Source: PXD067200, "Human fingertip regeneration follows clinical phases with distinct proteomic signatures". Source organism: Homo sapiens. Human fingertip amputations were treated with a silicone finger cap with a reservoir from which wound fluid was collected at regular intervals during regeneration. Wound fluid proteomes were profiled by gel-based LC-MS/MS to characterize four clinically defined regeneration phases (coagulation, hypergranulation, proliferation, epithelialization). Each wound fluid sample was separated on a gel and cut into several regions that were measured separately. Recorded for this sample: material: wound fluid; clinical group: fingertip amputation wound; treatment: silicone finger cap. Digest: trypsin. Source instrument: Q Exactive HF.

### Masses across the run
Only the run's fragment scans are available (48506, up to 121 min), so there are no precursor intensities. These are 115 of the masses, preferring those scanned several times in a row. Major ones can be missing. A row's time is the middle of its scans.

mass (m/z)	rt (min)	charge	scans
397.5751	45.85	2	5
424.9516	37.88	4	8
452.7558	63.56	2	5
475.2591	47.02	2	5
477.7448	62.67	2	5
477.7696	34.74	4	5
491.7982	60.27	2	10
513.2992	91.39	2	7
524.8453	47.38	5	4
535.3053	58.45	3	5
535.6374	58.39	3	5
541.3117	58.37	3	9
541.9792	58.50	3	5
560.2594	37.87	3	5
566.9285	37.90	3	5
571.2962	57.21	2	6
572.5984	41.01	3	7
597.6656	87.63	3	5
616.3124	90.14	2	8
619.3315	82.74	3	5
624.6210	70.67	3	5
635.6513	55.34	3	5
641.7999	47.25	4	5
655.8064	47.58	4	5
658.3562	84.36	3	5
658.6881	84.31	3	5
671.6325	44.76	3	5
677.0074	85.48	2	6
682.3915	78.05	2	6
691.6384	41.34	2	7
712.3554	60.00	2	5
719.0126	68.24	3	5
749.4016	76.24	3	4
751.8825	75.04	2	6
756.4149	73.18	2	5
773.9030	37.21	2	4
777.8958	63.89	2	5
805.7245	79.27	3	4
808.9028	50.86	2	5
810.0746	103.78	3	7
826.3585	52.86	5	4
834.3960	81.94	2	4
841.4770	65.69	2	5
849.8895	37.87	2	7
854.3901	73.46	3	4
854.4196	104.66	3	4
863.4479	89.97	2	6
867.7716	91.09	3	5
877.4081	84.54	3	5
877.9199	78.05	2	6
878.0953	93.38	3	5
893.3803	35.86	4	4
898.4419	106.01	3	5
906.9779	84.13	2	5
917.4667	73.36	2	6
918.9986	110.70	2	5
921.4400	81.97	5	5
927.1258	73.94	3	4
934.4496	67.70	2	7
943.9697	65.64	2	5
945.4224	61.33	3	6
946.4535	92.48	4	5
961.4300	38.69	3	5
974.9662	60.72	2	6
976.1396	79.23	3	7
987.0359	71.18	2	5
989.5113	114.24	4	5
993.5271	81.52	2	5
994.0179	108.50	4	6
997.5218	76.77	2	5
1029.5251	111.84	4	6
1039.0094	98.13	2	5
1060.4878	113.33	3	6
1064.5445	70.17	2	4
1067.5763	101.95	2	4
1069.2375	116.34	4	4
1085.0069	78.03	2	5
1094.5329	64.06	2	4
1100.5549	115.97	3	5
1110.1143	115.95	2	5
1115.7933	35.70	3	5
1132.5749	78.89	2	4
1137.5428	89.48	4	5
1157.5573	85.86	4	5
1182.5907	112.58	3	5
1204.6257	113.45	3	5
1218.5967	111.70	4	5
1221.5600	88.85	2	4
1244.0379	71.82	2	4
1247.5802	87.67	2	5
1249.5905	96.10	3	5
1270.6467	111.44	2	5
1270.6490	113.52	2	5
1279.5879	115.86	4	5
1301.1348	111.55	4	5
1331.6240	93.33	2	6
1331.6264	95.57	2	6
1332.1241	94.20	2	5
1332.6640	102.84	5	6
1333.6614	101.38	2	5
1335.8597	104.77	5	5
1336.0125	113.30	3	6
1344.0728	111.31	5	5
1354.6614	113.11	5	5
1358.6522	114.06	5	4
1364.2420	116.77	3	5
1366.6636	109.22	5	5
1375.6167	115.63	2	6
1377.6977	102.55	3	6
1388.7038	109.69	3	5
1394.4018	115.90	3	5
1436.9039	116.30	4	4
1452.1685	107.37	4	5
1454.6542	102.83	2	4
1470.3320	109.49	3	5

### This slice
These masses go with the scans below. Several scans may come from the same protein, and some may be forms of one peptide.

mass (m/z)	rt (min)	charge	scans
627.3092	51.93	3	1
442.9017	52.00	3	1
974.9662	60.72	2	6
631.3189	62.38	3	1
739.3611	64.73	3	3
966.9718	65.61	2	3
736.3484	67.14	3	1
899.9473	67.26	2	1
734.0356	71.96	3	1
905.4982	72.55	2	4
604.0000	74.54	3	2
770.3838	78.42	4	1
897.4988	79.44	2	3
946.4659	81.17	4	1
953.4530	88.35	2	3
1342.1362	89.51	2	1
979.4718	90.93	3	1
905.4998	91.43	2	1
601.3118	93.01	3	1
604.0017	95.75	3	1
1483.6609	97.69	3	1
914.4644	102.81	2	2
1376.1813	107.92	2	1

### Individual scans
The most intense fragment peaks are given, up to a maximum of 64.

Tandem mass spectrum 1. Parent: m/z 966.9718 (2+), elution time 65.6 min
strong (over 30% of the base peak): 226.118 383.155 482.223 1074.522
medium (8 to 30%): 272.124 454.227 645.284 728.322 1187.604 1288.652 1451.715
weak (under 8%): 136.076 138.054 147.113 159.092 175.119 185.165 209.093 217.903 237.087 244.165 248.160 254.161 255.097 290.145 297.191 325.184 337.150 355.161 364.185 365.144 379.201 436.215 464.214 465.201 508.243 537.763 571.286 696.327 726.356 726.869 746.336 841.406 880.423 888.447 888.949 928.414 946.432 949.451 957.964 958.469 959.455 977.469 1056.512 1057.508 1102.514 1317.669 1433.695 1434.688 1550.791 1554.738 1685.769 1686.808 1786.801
Interpretation: (fo)-EPQVYTLPPSREEMTK
Reliability: strong, 90%
Source protein: Immunoglobulin heavy constant gamma 2 (IGHG2, P01859) (or a close relative)
Annotation:
m/z 147.11: y1
m/z 248.16: y2
m/z 379.20: y3
m/z 508.24: y4
m/z 880.42: y7
m/z 977.47: y8
m/z 1074.52: y9
m/z 537.76: y9++
m/z 1187.60: y10
m/z 1288.65: y11
m/z 1451.72: y12
m/z 726.36: y12++
m/z 1550.79: y13
m/z 888.45: y15++
m/z 255.10: b2
m/z 383.16: b3
m/z 482.22: b4
m/z 645.28: b5
m/z 746.34: b6
m/z 1554.74: b13
m/z 1685.77: b14
m/z 959.46: y8-H2O
m/z 1056.51: y9-H2O
m/z 1057.51: y9-NH3
m/z 1433.70: y12-H2O
m/z 1434.69: y12-NH3
m/z 237.09: b2-H2O
m/z 365.14: b3-H2O
m/z 464.21: b4-H2O
m/z 465.20: b4-NH3
m/z 728.32: b6-H2O
m/z 841.41: b7-H2O
m/z 355.16: a3
m/z 454.23: a4
m/z 957.96: precursor-H2O++
m/z 226.12: internal PQ
m/z 325.18: internal PQV
m/z 364.19: internal VYT
m/z 696.33: internal PPSREE
m/z 136.08: imm(Y)
m/z 888.95: y15++ isotope
m/z 958.47: precursor-H2O++ isotope

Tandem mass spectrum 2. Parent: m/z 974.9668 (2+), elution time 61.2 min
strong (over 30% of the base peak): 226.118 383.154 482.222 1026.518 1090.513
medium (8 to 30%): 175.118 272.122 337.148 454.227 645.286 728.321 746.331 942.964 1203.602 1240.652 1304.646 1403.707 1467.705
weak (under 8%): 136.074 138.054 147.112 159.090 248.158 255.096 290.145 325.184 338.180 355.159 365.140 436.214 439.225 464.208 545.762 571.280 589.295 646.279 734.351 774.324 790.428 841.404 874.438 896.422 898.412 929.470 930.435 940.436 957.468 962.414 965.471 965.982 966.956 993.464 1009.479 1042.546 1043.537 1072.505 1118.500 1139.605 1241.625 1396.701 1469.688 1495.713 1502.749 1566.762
Against scan 1, the neutral mass is about 15.99 Da heavier. Recurring here: that scan's b2, b3, b4, b5, b6, y1 and y2. Moved by the same mass, divided by the ion's charge: that scan's y8 to 993.46, y9 to 1090.51, y9++ to 545.76, y10 to 1203.60, y11 to 1304.65.
Interpretation: (fo)-EPQVYTLPPSREEM(ox)TK
Reliability: strong, 90%
Source protein: Immunoglobulin heavy constant gamma 2 (IGHG2, P01859) (or a close relative)
Annotation:
m/z 147.11: y1
m/z 248.16: y2
m/z 993.46: y8
m/z 1090.51: y9
m/z 545.76: y9++
m/z 1203.60: y10
m/z 1304.65: y11
m/z 1467.71: y12
m/z 734.35: y12++
m/z 1566.76: y13
m/z 255.10: b2
m/z 383.15: b3
m/z 482.22: b4
m/z 645.29: b5
m/z 746.33: b6
m/z 929.47: y8-CH4SO
m/z 1026.52: y9-CH4SO
m/z 1072.51: y9-H2O
m/z 1139.61: y10-CH4SO
m/z 1240.65: y11-CH4SO
m/z 1403.71: y12-CH4SO
m/z 365.14: b3-H2O
m/z 464.21: b4-H2O
m/z 728.32: b6-H2O
m/z 841.40: b7-H2O
m/z 355.16: a3
m/z 454.23: a4
m/z 942.96: precursor-CH4SO++
m/z 226.12: internal PQ
m/z 325.18: internal PQV
m/z 589.30: internal PQVYT
m/z 136.07: imm(Y)

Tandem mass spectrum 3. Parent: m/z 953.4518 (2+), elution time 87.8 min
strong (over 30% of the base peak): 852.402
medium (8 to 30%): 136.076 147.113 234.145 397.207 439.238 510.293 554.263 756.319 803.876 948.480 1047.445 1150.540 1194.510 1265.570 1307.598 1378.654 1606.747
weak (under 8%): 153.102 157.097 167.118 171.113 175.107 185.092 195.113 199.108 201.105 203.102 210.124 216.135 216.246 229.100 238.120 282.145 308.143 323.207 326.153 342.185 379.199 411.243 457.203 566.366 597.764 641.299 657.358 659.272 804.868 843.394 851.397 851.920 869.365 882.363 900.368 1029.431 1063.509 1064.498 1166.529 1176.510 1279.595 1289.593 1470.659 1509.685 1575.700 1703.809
Interpretation: TTPPMLDSDGSFFLYSK
Reliability: very strong, 99%
Source protein: Immunoglobulin heavy constant gamma 2 (IGHG2, P01859) (or a close relative)
Annotation:
m/z 147.11: y1
m/z 234.15: y2
m/z 510.29: y4
m/z 657.36: y5
m/z 948.48: y8
m/z 1063.51: y9
m/z 1150.54: y10
m/z 1265.57: y11
m/z 1378.65: y12
m/z 1606.75: y14
m/z 803.88: y14++
m/z 1703.81: y15
m/z 852.40: y15++
m/z 203.10: b2
m/z 397.21: b4
m/z 843.39: b8
m/z 1509.69: b14
m/z 216.14: y2-H2O
m/z 185.09: b2-H2O
m/z 282.15: b3-H2O
m/z 379.20: b4-H2O
m/z 175.11: a2
m/z 167.12: internal PP-CO
m/z 171.11: internal TP-CO
m/z 195.11: internal PP
m/z 199.11: internal TP
m/z 201.11: internal PM-CO
m/z 229.10: internal PM
m/z 326.15: internal PPM
m/z 342.19: internal PML
m/z 439.24: internal PPML
m/z 554.26: internal PPMLD
m/z 641.30: internal PPMLDS
m/z 659.27: internal PMLDSD
m/z 136.08: imm(Y)

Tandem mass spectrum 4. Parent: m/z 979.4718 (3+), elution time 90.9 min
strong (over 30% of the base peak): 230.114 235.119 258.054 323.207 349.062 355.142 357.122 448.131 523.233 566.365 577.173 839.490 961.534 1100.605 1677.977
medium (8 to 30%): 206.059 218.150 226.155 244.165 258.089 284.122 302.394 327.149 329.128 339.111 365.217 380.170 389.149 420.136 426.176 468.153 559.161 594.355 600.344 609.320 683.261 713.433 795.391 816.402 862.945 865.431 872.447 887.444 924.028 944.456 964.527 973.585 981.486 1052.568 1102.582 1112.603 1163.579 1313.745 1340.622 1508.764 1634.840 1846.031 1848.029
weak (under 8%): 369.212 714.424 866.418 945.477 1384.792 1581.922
Interpretation: (fo)-C(cam)C(cam)VEC(cam)PPC(cam)PAPPVAGPSVFLFPPKPK
Reliability: weak, 40%
Source protein: Immunoglobulin heavy constant gamma 2 (IGHG2, P01859), if the peptide is right
Annotation:
m/z 244.17: y2
m/z 566.37: y5
m/z 713.43: y6
m/z 973.59: y8
m/z 1384.79: y13
m/z 1677.98: y16
m/z 839.49: y16++
m/z 1100.61: y21++
m/z 349.06: b2
m/z 448.13: b3
m/z 577.17: b4
m/z 226.16: y2-H2O
m/z 559.16: b4-H2O
m/z 420.14: a3
m/z 323.21: internal PPK
m/z 329.13: internal C(cam)PA
m/z 355.14: internal C(cam)PP
m/z 365.22: internal APPV
m/z 389.15: internal C(cam)VE
m/z 523.23: internal PPC(cam)PA

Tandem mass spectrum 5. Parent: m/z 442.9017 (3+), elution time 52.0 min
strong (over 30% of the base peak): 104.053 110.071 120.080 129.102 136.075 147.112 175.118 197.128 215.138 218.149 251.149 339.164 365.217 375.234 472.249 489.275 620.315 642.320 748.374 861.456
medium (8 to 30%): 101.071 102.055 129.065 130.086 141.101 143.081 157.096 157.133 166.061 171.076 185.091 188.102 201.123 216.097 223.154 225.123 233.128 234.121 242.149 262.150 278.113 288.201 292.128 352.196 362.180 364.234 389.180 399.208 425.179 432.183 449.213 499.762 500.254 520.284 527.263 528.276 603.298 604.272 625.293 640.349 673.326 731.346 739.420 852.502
Interpretation: NTLHLQMNSLR
Reliability: very strong, 99%
Source protein: Probable non-functional immunoglobulin heavy variable 3-38-3 (IGHV3-38-3, P0DTE1)
Annotation:
m/z 175.12: y1
m/z 288.20: y2
m/z 375.23: y3
m/z 489.28: y4
m/z 620.32: y5
m/z 748.37: y6
m/z 861.46: y7
m/z 499.76: y8++
m/z 216.10: b2
m/z 472.25: y4-NH3
m/z 731.35: y6-NH3
m/z 449.21: b4-NH3
m/z 188.10: a2
m/z 352.20: internal TLH
m/z 364.23: internal LHL
m/z 101.07: imm(Q)
m/z 104.05: imm(M)
m/z 110.07: imm(H)

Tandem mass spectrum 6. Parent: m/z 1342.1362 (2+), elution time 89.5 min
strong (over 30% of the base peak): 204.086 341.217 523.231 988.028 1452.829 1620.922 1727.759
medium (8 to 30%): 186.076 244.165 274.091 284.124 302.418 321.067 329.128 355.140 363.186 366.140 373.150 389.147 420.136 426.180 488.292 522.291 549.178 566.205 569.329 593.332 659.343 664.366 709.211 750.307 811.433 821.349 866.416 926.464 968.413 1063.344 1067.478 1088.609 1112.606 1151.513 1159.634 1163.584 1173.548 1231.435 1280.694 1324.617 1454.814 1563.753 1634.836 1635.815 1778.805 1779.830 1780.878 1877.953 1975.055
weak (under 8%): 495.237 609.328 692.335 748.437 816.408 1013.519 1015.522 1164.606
Interpretation: C(cam)C(cam)VEC(cam)PPC(cam)PAPPVAGPSVFLFPPK
Reliability: very strong, 99%
Source protein: Immunoglobulin heavy constant gamma 2 (IGHG2, P01859)
Annotation:
m/z 244.17: y2
m/z 341.22: y3
m/z 488.29: y4
m/z 748.44: y6
m/z 1088.61: y10
m/z 1159.63: y11
m/z 1452.83: y14
m/z 1620.92: y16
m/z 1975.06: y19
m/z 988.03: y19++
m/z 321.07: b2
m/z 420.14: b3
m/z 549.18: b4
m/z 709.21: b5
m/z 1063.34: b8
m/z 1231.44: b10
m/z 329.13: internal C(cam)PA
m/z 355.14: internal C(cam)PP
m/z 389.15: internal C(cam)VE
m/z 426.18: internal PC(cam)PA
m/z 523.23: internal PPC(cam)PA

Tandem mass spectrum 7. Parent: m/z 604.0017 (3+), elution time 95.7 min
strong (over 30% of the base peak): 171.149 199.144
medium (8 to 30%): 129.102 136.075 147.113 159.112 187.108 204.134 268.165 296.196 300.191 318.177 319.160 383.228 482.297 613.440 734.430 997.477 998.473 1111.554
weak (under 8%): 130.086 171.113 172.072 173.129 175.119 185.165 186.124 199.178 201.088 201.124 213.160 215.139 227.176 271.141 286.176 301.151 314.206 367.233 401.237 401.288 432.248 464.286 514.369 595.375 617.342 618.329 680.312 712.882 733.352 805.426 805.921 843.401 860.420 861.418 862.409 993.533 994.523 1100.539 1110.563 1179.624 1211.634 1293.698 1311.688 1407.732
Interpretation: no confident match

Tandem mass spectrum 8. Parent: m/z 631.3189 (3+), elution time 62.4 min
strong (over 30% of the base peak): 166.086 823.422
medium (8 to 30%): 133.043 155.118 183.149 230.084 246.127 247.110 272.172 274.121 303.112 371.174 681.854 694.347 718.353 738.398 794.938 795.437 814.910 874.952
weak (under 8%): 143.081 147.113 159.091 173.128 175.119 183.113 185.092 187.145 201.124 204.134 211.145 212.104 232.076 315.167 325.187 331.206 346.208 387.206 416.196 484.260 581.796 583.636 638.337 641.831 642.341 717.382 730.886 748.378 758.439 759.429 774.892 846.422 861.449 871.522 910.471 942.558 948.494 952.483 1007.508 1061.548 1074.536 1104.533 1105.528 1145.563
Interpretation: no reliable match

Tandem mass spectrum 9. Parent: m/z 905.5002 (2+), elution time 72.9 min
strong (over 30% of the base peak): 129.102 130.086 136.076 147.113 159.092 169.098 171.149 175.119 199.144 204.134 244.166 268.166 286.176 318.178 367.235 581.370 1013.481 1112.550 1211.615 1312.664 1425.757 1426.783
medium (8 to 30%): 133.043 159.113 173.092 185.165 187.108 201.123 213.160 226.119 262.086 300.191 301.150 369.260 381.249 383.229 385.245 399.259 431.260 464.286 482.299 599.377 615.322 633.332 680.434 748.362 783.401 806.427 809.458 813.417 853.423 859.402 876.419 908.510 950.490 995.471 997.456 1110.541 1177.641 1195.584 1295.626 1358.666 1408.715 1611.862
Interpretation: VVSVLTVVHQDW(ox)LNGK
Reliability: strong, 90%
Source protein: Immunoglobulin heavy constant gamma 2 (IGHG2, P01859)
Annotation:
m/z 147.11: y1
m/z 204.13: y2
m/z 318.18: y3
m/z 431.26: y4
m/z 633.33: y5
m/z 748.36: y6
m/z 876.42: y7
m/z 1013.48: y8
m/z 1112.55: y9
m/z 1211.62: y10
m/z 1312.66: y11
m/z 1425.76: y12
m/z 1611.86: y14
m/z 806.43: y14++
m/z 199.14: b2
m/z 286.18: b3
m/z 385.25: b4
m/z 599.38: b6
m/z 129.10: y1-H2O
m/z 130.09: y1-NH3
m/z 187.11: y2-NH3
m/z 301.15: y3-NH3
m/z 859.40: y7-NH3
m/z 995.47: y8-H2O
m/z 1295.63: y11-NH3
m/z 1408.72: y12-NH3
m/z 268.17: b3-H2O
m/z 367.24: b4-H2O
m/z 581.37: b6-H2O
m/z 680.43: b7-H2O
m/z 171.15: a2
m/z 185.17: internal VL-CO
m/z 201.12: internal TV
m/z 213.16: internal VL
m/z 300.19: internal SVL
m/z 399.26: internal VSVL
m/z 159.09: imm(W)

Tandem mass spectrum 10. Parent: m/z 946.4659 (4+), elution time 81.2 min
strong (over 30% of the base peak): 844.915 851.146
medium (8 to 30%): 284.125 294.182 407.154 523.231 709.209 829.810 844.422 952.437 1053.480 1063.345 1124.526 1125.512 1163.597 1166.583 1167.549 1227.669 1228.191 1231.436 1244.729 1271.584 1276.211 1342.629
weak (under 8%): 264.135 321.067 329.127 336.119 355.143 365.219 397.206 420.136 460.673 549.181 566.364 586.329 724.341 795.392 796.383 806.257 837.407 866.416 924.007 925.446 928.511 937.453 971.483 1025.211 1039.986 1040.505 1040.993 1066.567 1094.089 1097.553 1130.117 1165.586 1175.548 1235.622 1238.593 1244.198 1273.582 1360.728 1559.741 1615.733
Interpretation: C(cam)C(cam)VEC(cam)PPC(cam)PAPPVAGPSVFLFPPK(ac)PKDTLM(ox)ISR
Reliability: very weak, 20%
Other possibilities: C(cam)C(cam)VEC(cam)PPC(cam)PAPPVAGPSVFLFPPKPK(ac)DTLM(ox)ISR (very weak, 10%)
The site of the modification is ambiguous.
Source protein: Immunoglobulin heavy constant gamma 2 (IGHG2, P01859), if the peptide is right
Annotation for the leading candidate:
m/z 1130.12: y20++
m/z 1228.19: y22++
m/z 1360.73: y25++
m/z 321.07: b2
m/z 420.14: b3
m/z 549.18: b4
m/z 709.21: b5
m/z 806.26: b6
m/z 1063.35: b8
m/z 1231.44: b10

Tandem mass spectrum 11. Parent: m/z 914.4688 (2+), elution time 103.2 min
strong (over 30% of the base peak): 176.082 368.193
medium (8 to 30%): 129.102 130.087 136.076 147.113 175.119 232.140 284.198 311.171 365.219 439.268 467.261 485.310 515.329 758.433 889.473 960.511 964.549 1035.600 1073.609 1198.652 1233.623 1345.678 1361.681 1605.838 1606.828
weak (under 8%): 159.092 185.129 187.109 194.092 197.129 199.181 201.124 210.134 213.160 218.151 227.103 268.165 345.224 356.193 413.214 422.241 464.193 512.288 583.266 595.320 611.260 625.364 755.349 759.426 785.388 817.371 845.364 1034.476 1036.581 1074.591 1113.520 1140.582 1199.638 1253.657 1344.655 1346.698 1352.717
Interpretation: (+26)-LGNGVQC(cam)LAMGWGLLGR
Reliability: strong, 90%
Source protein: Neutrophil elastase (ELANE, P08246)
Annotation:
m/z 175.12: y1
m/z 232.14: y2
m/z 345.22: y3
m/z 515.33: y5
m/z 758.43: y7
m/z 889.47: y8
m/z 960.51: y9
m/z 1233.62: y11
m/z 1361.68: y12
m/z 197.13: b2
m/z 311.17: b3
m/z 368.19: b4
m/z 467.26: b5
m/z 595.32: b6
m/z 755.35: b7
m/z 1344.66: y12-NH3
m/z 439.27: a5
m/z 284.20: internal GLL
m/z 159.09: imm(W)

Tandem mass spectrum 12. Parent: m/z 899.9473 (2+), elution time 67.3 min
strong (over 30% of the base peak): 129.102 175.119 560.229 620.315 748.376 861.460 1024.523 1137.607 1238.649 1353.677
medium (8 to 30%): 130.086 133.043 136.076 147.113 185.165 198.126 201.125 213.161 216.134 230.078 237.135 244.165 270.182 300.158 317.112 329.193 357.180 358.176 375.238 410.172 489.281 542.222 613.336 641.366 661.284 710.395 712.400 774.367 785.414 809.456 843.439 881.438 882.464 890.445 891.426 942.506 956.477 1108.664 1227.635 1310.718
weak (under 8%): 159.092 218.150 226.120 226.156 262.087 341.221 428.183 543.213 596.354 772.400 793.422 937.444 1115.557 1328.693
Compared with scan 5, this peptide measures about 472.20 Da heavier. Recurring here: that scan's y1, y3, y4, y5, y6 and y7.
Interpretation: DNSKNT(fo)LHLQMNSLR
Reliability: moderate, 80%
Other possibilities: DNSK(fo)NTLHLQMNSLR (very weak, 5%)
The site of the modification is ambiguous.
Source protein: Probable non-functional immunoglobulin heavy variable 3-38-3 (IGHV3-38-3, P0DTE1)
Annotation for the leading candidate:
m/z 175.12: y1
m/z 375.24: y3
m/z 489.28: y4
m/z 620.32: y5
m/z 748.38: y6
m/z 861.46: y7
m/z 785.41: y13++
m/z 230.08: b2
m/z 317.11: b3
m/z 843.44: y7-H2O
m/z 428.18: b4-NH3
m/z 542.22: b5-NH3
m/z 891.43: precursor-NH3++
m/z 357.18: internal NT(fo)L

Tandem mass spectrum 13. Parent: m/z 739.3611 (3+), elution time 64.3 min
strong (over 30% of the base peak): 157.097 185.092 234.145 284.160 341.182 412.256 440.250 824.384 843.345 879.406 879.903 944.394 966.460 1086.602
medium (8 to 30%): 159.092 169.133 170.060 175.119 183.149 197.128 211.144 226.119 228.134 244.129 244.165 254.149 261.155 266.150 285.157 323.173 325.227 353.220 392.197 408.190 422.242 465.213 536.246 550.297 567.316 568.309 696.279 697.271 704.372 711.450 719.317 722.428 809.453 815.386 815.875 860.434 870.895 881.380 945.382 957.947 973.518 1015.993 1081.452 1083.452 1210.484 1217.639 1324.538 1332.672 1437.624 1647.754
Interpretation: no peptide assigned

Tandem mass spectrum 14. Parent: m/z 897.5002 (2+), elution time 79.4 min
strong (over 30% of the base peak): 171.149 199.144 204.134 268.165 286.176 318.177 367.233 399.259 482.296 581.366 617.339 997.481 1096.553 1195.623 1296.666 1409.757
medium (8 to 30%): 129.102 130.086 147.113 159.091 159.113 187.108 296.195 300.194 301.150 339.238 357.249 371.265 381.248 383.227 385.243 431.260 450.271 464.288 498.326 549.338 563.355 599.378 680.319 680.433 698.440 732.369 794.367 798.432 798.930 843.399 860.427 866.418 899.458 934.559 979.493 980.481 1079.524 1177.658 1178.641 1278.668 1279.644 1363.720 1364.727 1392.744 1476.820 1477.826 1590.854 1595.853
Against scan 9, the neutral mass is about 16.00 Da lighter. Recurring here: that scan's b2, b3, b4, b6, y1, y2, y3 and y4. Moved by the same mass: that scan's y5 to 617.34, y6 to 732.37, y7 to 860.43, y8 to 997.48, y9 to 1096.55.
Interpretation: VVSVLTVVHQDWLNGK
Reliability: very strong, 99%
Source protein: Immunoglobulin heavy constant gamma 2 (IGHG2, P01859)
Annotation:
m/z 147.11: y1
m/z 204.13: y2
m/z 318.18: y3
m/z 431.26: y4
m/z 617.34: y5
m/z 732.37: y6
m/z 860.43: y7
m/z 997.48: y8
m/z 1096.55: y9
m/z 1195.62: y10
m/z 1296.67: y11
m/z 1409.76: y12
m/z 1595.85: y14
m/z 798.43: y14++
m/z 199.14: b2
m/z 286.18: b3
m/z 385.24: b4
m/z 498.33: b5
m/z 599.38: b6
m/z 698.44: b7
m/z 934.56: b9
m/z 1177.66: b11
m/z 1363.72: b12
m/z 1476.82: b13
m/z 1590.85: b14
m/z 129.10: y1-H2O
m/z 130.09: y1-NH3
m/z 187.11: y2-NH3
m/z 301.15: y3-NH3
m/z 843.40: y7-NH3
m/z 1079.52: y9-NH3
m/z 1278.67: y11-H2O
m/z 1279.64: y11-NH3
m/z 1392.74: y12-NH3
m/z 268.17: b3-H2O
m/z 367.23: b4-H2O
m/z 581.37: b6-H2O
m/z 680.43: b7-H2O
m/z 171.15: a2
m/z 357.25: a4
m/z 399.26: internal VSVL
m/z 159.09: imm(W)
m/z 798.93: y14++ isotope
m/z 1364.73: b12 isotope
m/z 1477.83: b13 isotope

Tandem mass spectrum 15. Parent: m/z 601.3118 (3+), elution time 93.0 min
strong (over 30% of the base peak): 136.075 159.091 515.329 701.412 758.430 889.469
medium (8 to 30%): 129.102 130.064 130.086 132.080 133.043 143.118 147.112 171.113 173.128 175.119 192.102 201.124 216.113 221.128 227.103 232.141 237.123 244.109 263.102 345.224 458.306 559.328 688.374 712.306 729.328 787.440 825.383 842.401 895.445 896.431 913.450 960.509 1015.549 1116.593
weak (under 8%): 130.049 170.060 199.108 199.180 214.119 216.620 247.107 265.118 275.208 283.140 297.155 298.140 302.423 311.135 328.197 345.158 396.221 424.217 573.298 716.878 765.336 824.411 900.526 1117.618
Compared with scan 11, this peptide measures about 26.01 Da lighter. Recurring here: that scan's y1, y2, y3, y5, y7, y8 and y9. Shifted by that mass: that scan's b7 to 729.33.
Interpretation: LGNGVQC(cam)LAMGWGLLGR
Reliability: very strong, 99%
Source protein: Neutrophil elastase (ELANE, P08246)
Annotation:
m/z 175.12: y1
m/z 232.14: y2
m/z 345.22: y3
m/z 458.31: y4
m/z 515.33: y5
m/z 701.41: y6
m/z 758.43: y7
m/z 889.47: y8
m/z 960.51: y9
m/z 171.11: b2
m/z 729.33: b7
m/z 913.45: b9
m/z 328.20: y3-NH3
m/z 424.22: b5-NH3
m/z 712.31: b7-NH3
m/z 824.41: b8-H2O
m/z 825.38: b8-NH3
m/z 895.45: b9-H2O
m/z 896.43: b9-NH3
m/z 143.12: a2
m/z 216.11: internal GW-CO
m/z 244.11: internal GW
m/z 345.16: internal C(cam)LA
m/z 133.04: imm(C(cam))
m/z 159.09: imm(W)

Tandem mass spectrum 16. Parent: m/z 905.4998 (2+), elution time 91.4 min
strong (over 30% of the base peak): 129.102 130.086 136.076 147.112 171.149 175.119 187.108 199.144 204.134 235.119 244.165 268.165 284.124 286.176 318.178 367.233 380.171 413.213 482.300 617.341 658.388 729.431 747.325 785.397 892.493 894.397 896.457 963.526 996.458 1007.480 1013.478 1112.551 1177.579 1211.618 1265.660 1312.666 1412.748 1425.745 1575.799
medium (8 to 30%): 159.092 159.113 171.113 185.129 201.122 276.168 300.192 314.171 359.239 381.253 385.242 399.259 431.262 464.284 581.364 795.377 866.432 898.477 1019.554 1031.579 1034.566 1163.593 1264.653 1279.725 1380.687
Same precursor as scan 9, but 19 min later. A modification may sit on another residue here, which would move the fragments between the two sites. Shared peaks include scan 9's y2, y3, y4, y8, y9, y10, y11 and y12.
Interpretation: VVSVLTVVH(ox)QDWLNGK
Reliability: moderate, 70%
Source protein: Immunoglobulin heavy constant gamma 2 (IGHG2, P01859), if the peptide is right
Annotation:
m/z 147.11: y1
m/z 204.13: y2
m/z 318.18: y3
m/z 431.26: y4
m/z 617.34: y5
m/z 1013.48: y8
m/z 1112.55: y9
m/z 1211.62: y10
m/z 1312.67: y11
m/z 1425.75: y12
m/z 199.14: b2
m/z 286.18: b3
m/z 385.24: b4
m/z 129.10: y1-H2O
m/z 130.09: y1-NH3
m/z 187.11: y2-NH3
m/z 996.46: y8-NH3
m/z 268.17: b3-H2O
m/z 367.23: b4-H2O
m/z 581.36: b6-H2O
m/z 171.15: a2
m/z 201.12: internal TV
m/z 300.19: internal SVL
m/z 399.26: internal VSVL
m/z 159.09: imm(W)

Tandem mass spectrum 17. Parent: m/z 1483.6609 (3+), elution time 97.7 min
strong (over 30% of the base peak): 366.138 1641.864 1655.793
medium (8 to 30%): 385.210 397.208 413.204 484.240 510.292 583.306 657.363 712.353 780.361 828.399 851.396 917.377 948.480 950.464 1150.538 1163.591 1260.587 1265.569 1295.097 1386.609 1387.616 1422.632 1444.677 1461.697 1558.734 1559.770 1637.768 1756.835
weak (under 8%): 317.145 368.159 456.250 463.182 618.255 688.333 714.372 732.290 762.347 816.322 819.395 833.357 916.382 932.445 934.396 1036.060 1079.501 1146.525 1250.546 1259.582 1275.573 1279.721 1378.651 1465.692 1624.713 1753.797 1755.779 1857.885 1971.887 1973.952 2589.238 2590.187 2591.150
Interpretation: GFYPSDISVEWESN(deam)GQPENNYKTTPPMLDSDGSFFLYSK at M+1
Reliability: very weak, 35%
Other possibilities: GFYPSDISVEWESNGQPENN(deam)YKTTPPMLDSDGSFFLYSK at M+1 (very weak, 10%); GFYPSDISVEWESNGQPEN(deam)NYKTTPPMLDSDGSFFLYSK at M+1 (very weak, 10%)
Source protein: Immunoglobulin heavy constant gamma 2 (IGHG2, P01859), if the peptide is right
Annotation for the leading candidate:
m/z 397.21: y3
m/z 510.29: y4
m/z 657.36: y5
m/z 948.48: y8
m/z 1150.54: y10
m/z 1265.57: y11
m/z 1378.65: y12
m/z 368.16: b3
m/z 780.36: b7
m/z 762.35: b7-H2O

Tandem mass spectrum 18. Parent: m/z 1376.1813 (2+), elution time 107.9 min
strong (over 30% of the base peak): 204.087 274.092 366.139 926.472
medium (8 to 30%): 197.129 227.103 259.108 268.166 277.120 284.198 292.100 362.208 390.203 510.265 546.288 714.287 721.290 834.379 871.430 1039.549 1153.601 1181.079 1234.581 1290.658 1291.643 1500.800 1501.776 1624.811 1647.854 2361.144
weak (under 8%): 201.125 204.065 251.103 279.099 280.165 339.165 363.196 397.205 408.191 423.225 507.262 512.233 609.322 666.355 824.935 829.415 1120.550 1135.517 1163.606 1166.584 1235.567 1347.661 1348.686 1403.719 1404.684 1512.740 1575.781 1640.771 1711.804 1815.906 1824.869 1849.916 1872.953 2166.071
Interpretation: DFGTHYITEAVLGGIYEYTLVM(ox)NK at M+1
Reliability: strong, 85%
Source protein: Complement component C8 beta chain (C8B, P07358)
Annotation:
m/z 408.19: y3
m/z 507.26: y4
m/z 1815.91: y16
m/z 721.29: b6
m/z 834.38: b7
m/z 1135.52: b10
m/z 1234.58: b11
m/z 1347.66: b12
m/z 1404.68: b13

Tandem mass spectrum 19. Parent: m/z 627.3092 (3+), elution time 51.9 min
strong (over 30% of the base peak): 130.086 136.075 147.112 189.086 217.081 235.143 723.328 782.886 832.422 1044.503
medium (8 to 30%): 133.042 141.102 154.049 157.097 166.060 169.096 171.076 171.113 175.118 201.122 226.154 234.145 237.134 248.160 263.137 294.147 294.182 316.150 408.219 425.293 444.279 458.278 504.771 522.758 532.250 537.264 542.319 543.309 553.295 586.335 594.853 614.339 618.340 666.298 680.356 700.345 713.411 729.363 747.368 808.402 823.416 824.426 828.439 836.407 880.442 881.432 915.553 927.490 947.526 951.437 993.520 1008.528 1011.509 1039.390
Interpretation: SEVGLVGGMVDAIAEAM(ox)SK
Reliability: very weak, 25%
Source protein: Talin-2 (TLN2, Q9Y4G6), if the peptide is right
Annotation:
m/z 147.11: y1
m/z 234.15: y2
m/z 836.41: y8
m/z 951.44: y9
m/z 782.89: y16++
m/z 832.42: y17++
m/z 217.08: b2
m/z 316.15: b3
m/z 1044.50: b11
m/z 130.09: y1-NH3
m/z 747.37: y7-H2O
m/z 823.42: y17-H2O++
m/z 189.09: a2

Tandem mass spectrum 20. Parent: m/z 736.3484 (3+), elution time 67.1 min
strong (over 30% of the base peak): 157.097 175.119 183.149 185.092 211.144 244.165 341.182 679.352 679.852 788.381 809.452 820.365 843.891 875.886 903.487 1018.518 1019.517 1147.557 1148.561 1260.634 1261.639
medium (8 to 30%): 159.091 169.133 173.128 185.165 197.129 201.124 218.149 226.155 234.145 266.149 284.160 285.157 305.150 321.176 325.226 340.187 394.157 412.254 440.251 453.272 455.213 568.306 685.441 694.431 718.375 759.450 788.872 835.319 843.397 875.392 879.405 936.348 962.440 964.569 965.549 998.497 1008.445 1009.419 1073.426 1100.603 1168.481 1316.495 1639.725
Interpretation: SPVGVQPILNEHTFC(triox)VGM(ox)SK
Reliability: very weak, 35%
Source protein: Haptoglobin-related protein (HPR, P00739), if the peptide is right
Annotation:
m/z 234.15: y2
m/z 835.32: y7
m/z 1073.43: y9
m/z 1639.73: y14
m/z 820.37: y14++
m/z 962.44: y17++
m/z 185.09: b2
m/z 284.16: b3
m/z 341.18: b4
m/z 440.25: b5
m/z 568.31: b6
m/z 875.39: y15-H2O++
m/z 875.89: y15-NH3++
m/z 266.15: b3-H2O
m/z 157.10: a2
m/z 412.25: a5

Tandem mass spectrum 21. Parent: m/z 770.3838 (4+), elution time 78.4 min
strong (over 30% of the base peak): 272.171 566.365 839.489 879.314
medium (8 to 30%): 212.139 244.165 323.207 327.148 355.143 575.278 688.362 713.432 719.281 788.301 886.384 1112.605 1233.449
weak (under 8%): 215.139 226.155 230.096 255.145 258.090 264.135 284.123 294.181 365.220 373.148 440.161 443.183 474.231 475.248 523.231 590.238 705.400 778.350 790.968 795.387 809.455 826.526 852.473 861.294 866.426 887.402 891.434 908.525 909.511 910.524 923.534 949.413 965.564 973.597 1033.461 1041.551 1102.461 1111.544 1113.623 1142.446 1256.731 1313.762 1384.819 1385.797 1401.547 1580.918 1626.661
Interpretation: (ac)-KC(cam)C(cam)VEC(cam)PPC(cam)PAPPVAGPSVFLFPPKPK
Reliability: weak, 55%
Other possibilities: K(ac)C(cam)C(cam)VEC(cam)PPC(cam)PAPPVAGPSVFLFPPKPK (very weak, 30%)
The site of the modification is ambiguous.
Source protein: Immunoglobulin heavy constant gamma 2 (IGHG2, P01859)
Annotation for the leading candidate:
m/z 244.17: y2
m/z 566.37: y5
m/z 713.43: y6
m/z 826.53: y7
m/z 973.60: y8
m/z 1256.73: y11
m/z 1313.76: y12
m/z 1580.92: y15
m/z 790.97: y15++
m/z 839.49: y16++
m/z 923.53: y18++
m/z 590.24: b4
m/z 719.28: b5
m/z 879.31: b6
m/z 440.16: b6++
m/z 1233.45: b9
m/z 1401.55: b11
m/z 226.16: y2-H2O
m/z 861.29: b6-H2O
m/z 294.18: internal PPV
m/z 323.21: internal PPK
m/z 355.14: internal C(cam)PP
m/z 365.22: internal APPV
m/z 523.23: internal PPC(cam)PA

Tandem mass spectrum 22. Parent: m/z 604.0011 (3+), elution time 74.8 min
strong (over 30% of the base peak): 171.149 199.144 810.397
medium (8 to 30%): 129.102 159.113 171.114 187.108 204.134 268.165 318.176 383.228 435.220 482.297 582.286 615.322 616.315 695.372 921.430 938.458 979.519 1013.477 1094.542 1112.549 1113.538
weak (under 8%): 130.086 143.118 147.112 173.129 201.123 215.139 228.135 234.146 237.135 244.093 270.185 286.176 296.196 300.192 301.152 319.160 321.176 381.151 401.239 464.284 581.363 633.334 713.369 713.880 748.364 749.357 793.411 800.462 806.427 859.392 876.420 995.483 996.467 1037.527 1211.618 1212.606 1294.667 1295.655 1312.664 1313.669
Same neutral mass as scan 9, in a different charge state, but 2 min later. The peaks in common include that scan's y5, y6, y7, y8, y9, y10, y11 and y14++.
Interpretation: VVSVLTVVHQDW(ox)LNGK
Reliability: moderate, 75%
Source protein: Immunoglobulin heavy constant gamma 2 (IGHG2, P01859), if the peptide is right
Annotation:
m/z 147.11: y1
m/z 204.13: y2
m/z 318.18: y3
m/z 633.33: y5
m/z 748.36: y6
m/z 876.42: y7
m/z 1013.48: y8
m/z 1112.55: y9
m/z 1211.62: y10
m/z 1312.66: y11
m/z 806.43: y14++
m/z 199.14: b2
m/z 286.18: b3
m/z 129.10: y1-H2O
m/z 130.09: y1-NH3
m/z 187.11: y2-NH3
m/z 301.15: y3-NH3
m/z 859.39: y7-NH3
m/z 1094.54: y9-H2O
m/z 268.17: b3-H2O
m/z 581.36: b6-H2O
m/z 171.15: a2
m/z 173.13: internal TV-CO
m/z 201.12: internal TV
m/z 215.14: internal LT
m/z 228.14: internal LN
m/z 237.14: internal VH
m/z 244.09: internal QD
m/z 300.19: internal SVL
m/z 381.15: internal HQD
m/z 401.24: internal SVLT
m/z 1313.67: y11 isotope

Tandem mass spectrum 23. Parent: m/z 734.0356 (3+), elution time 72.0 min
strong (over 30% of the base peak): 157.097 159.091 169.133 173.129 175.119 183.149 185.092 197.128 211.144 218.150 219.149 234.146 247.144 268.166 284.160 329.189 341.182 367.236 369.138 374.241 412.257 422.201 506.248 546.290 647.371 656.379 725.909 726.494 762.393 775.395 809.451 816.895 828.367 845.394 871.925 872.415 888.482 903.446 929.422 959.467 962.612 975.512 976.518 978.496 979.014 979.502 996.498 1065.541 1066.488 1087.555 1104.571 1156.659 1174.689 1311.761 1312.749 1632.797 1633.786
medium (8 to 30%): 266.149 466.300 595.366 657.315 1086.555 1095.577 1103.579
Interpretation: SPVGVQPILNEHTFC(cam)VGMSK
Reliability: strong, 90%
Source protein: Haptoglobin-related protein (HPR, P00739)
Annotation:
m/z 234.15: y2
m/z 422.20: y4
m/z 828.37: y7
m/z 929.42: y8
m/z 1066.49: y9
m/z 1632.80: y14
m/z 816.90: y14++
m/z 185.09: b2
m/z 284.16: b3
m/z 341.18: b4
m/z 871.93: y15-H2O++
m/z 872.42: y15-NH3++
m/z 266.15: b3-H2O
m/z 157.10: a2
Apparently also in the isolation window: VPVAVQGEDTVQSLTQGDGVAK, 3+, precursor 733.38. Ions: b2 197.13, y2 218.15, b4 367.24, y4 374.24, b5 466.30, y6 546.29, y8 775.40, y9 888.48, y10 975.51, b10 996.50

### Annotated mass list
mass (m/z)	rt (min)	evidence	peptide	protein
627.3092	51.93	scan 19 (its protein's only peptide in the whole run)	SEVGLVGGMVDAIAEAM(ox)SK (only a guess)	TLN2, if the peptide is right (rests on one peptide)
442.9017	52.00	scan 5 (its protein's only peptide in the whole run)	NTLHLQMNSLR	IGHV3-38-3 (rests on one peptide)
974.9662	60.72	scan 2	(fo)-EPQVYTLPPSREEM(ox)TK	IGHG2 (or a close relative)
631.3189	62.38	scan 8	not assigned	-
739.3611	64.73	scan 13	not assigned	-
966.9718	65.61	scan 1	(fo)-EPQVYTLPPSREEMTK	IGHG2 (or a close relative)
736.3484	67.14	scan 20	SPVGVQPILNEHTFC(triox)VGM(ox)SK (only a guess)	HPR, if the peptide is right
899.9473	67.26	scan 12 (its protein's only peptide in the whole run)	DNSKNT(fo)LHLQMNSLR (site uncertain)	IGHV3-38-3 (rests on one peptide)
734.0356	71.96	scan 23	SPVGVQPILNEHTFC(cam)VGMSK	HPR
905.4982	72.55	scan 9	VVSVLTVVHQDW(ox)LNGK	IGHG2
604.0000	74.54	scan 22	VVSVLTVVHQDW(ox)LNGK (uncertain)	IGHG2, if the peptide is right
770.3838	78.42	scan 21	(ac)-KC(cam)C(cam)VEC(cam)PPC(cam)PAPPVAGPSVFLFPPKPK (site uncertain)	IGHG2
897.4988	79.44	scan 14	VVSVLTVVHQDWLNGK	IGHG2
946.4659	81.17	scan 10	C(cam)C(cam)VEC(cam)PPC(cam)PAPPVAGPSVFLFPPK(ac)PKDTLM(ox)ISR (only a guess)	IGHG2, if the peptide is right
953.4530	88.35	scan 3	TTPPMLDSDGSFFLYSK	IGHG2 (or a close relative)
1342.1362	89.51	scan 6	C(cam)C(cam)VEC(cam)PPC(cam)PAPPVAGPSVFLFPPK	IGHG2
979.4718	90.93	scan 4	(fo)-C(cam)C(cam)VEC(cam)PPC(cam)PAPPVAGPSVFLFPPKPK (only a guess)	IGHG2, if the peptide is right
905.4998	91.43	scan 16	VVSVLTVVH(ox)QDWLNGK (uncertain)	IGHG2, if the peptide is right
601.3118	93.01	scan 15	LGNGVQC(cam)LAMGWGLLGR	ELANE
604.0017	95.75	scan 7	not assigned	-
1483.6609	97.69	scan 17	GFYPSDISVEWESN(deam)GQPENNYKTTPPMLDSDGSFFLYSK at M+1 (only a guess)	IGHG2, if the peptide is right
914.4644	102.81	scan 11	(+26)-LGNGVQC(cam)LAMGWGLLGR	ELANE
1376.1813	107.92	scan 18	DFGTHYITEAVLGGIYEYTLVM(ox)NK at M+1	C8B

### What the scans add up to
- Scans 1, 2, 3, 6, 9, 14 and 21: 5 peptides of Immunoglobulin heavy constant gamma 2 (IGHG2, P01859). These scans cover residues 101-127, 181-196, 224-239 and 272-288 of its 395 residues. 2 of the peptides could also come from a close relative. Scans 4, 10, 16, 17 and 22 may belong here too.
- Scans 5 and 12: 2 peptides of Probable non-functional immunoglobulin heavy variable 3-38-3 (IGHV3-38-3, P0DTE1). These scans cover residues 90-104 of its 115 residues.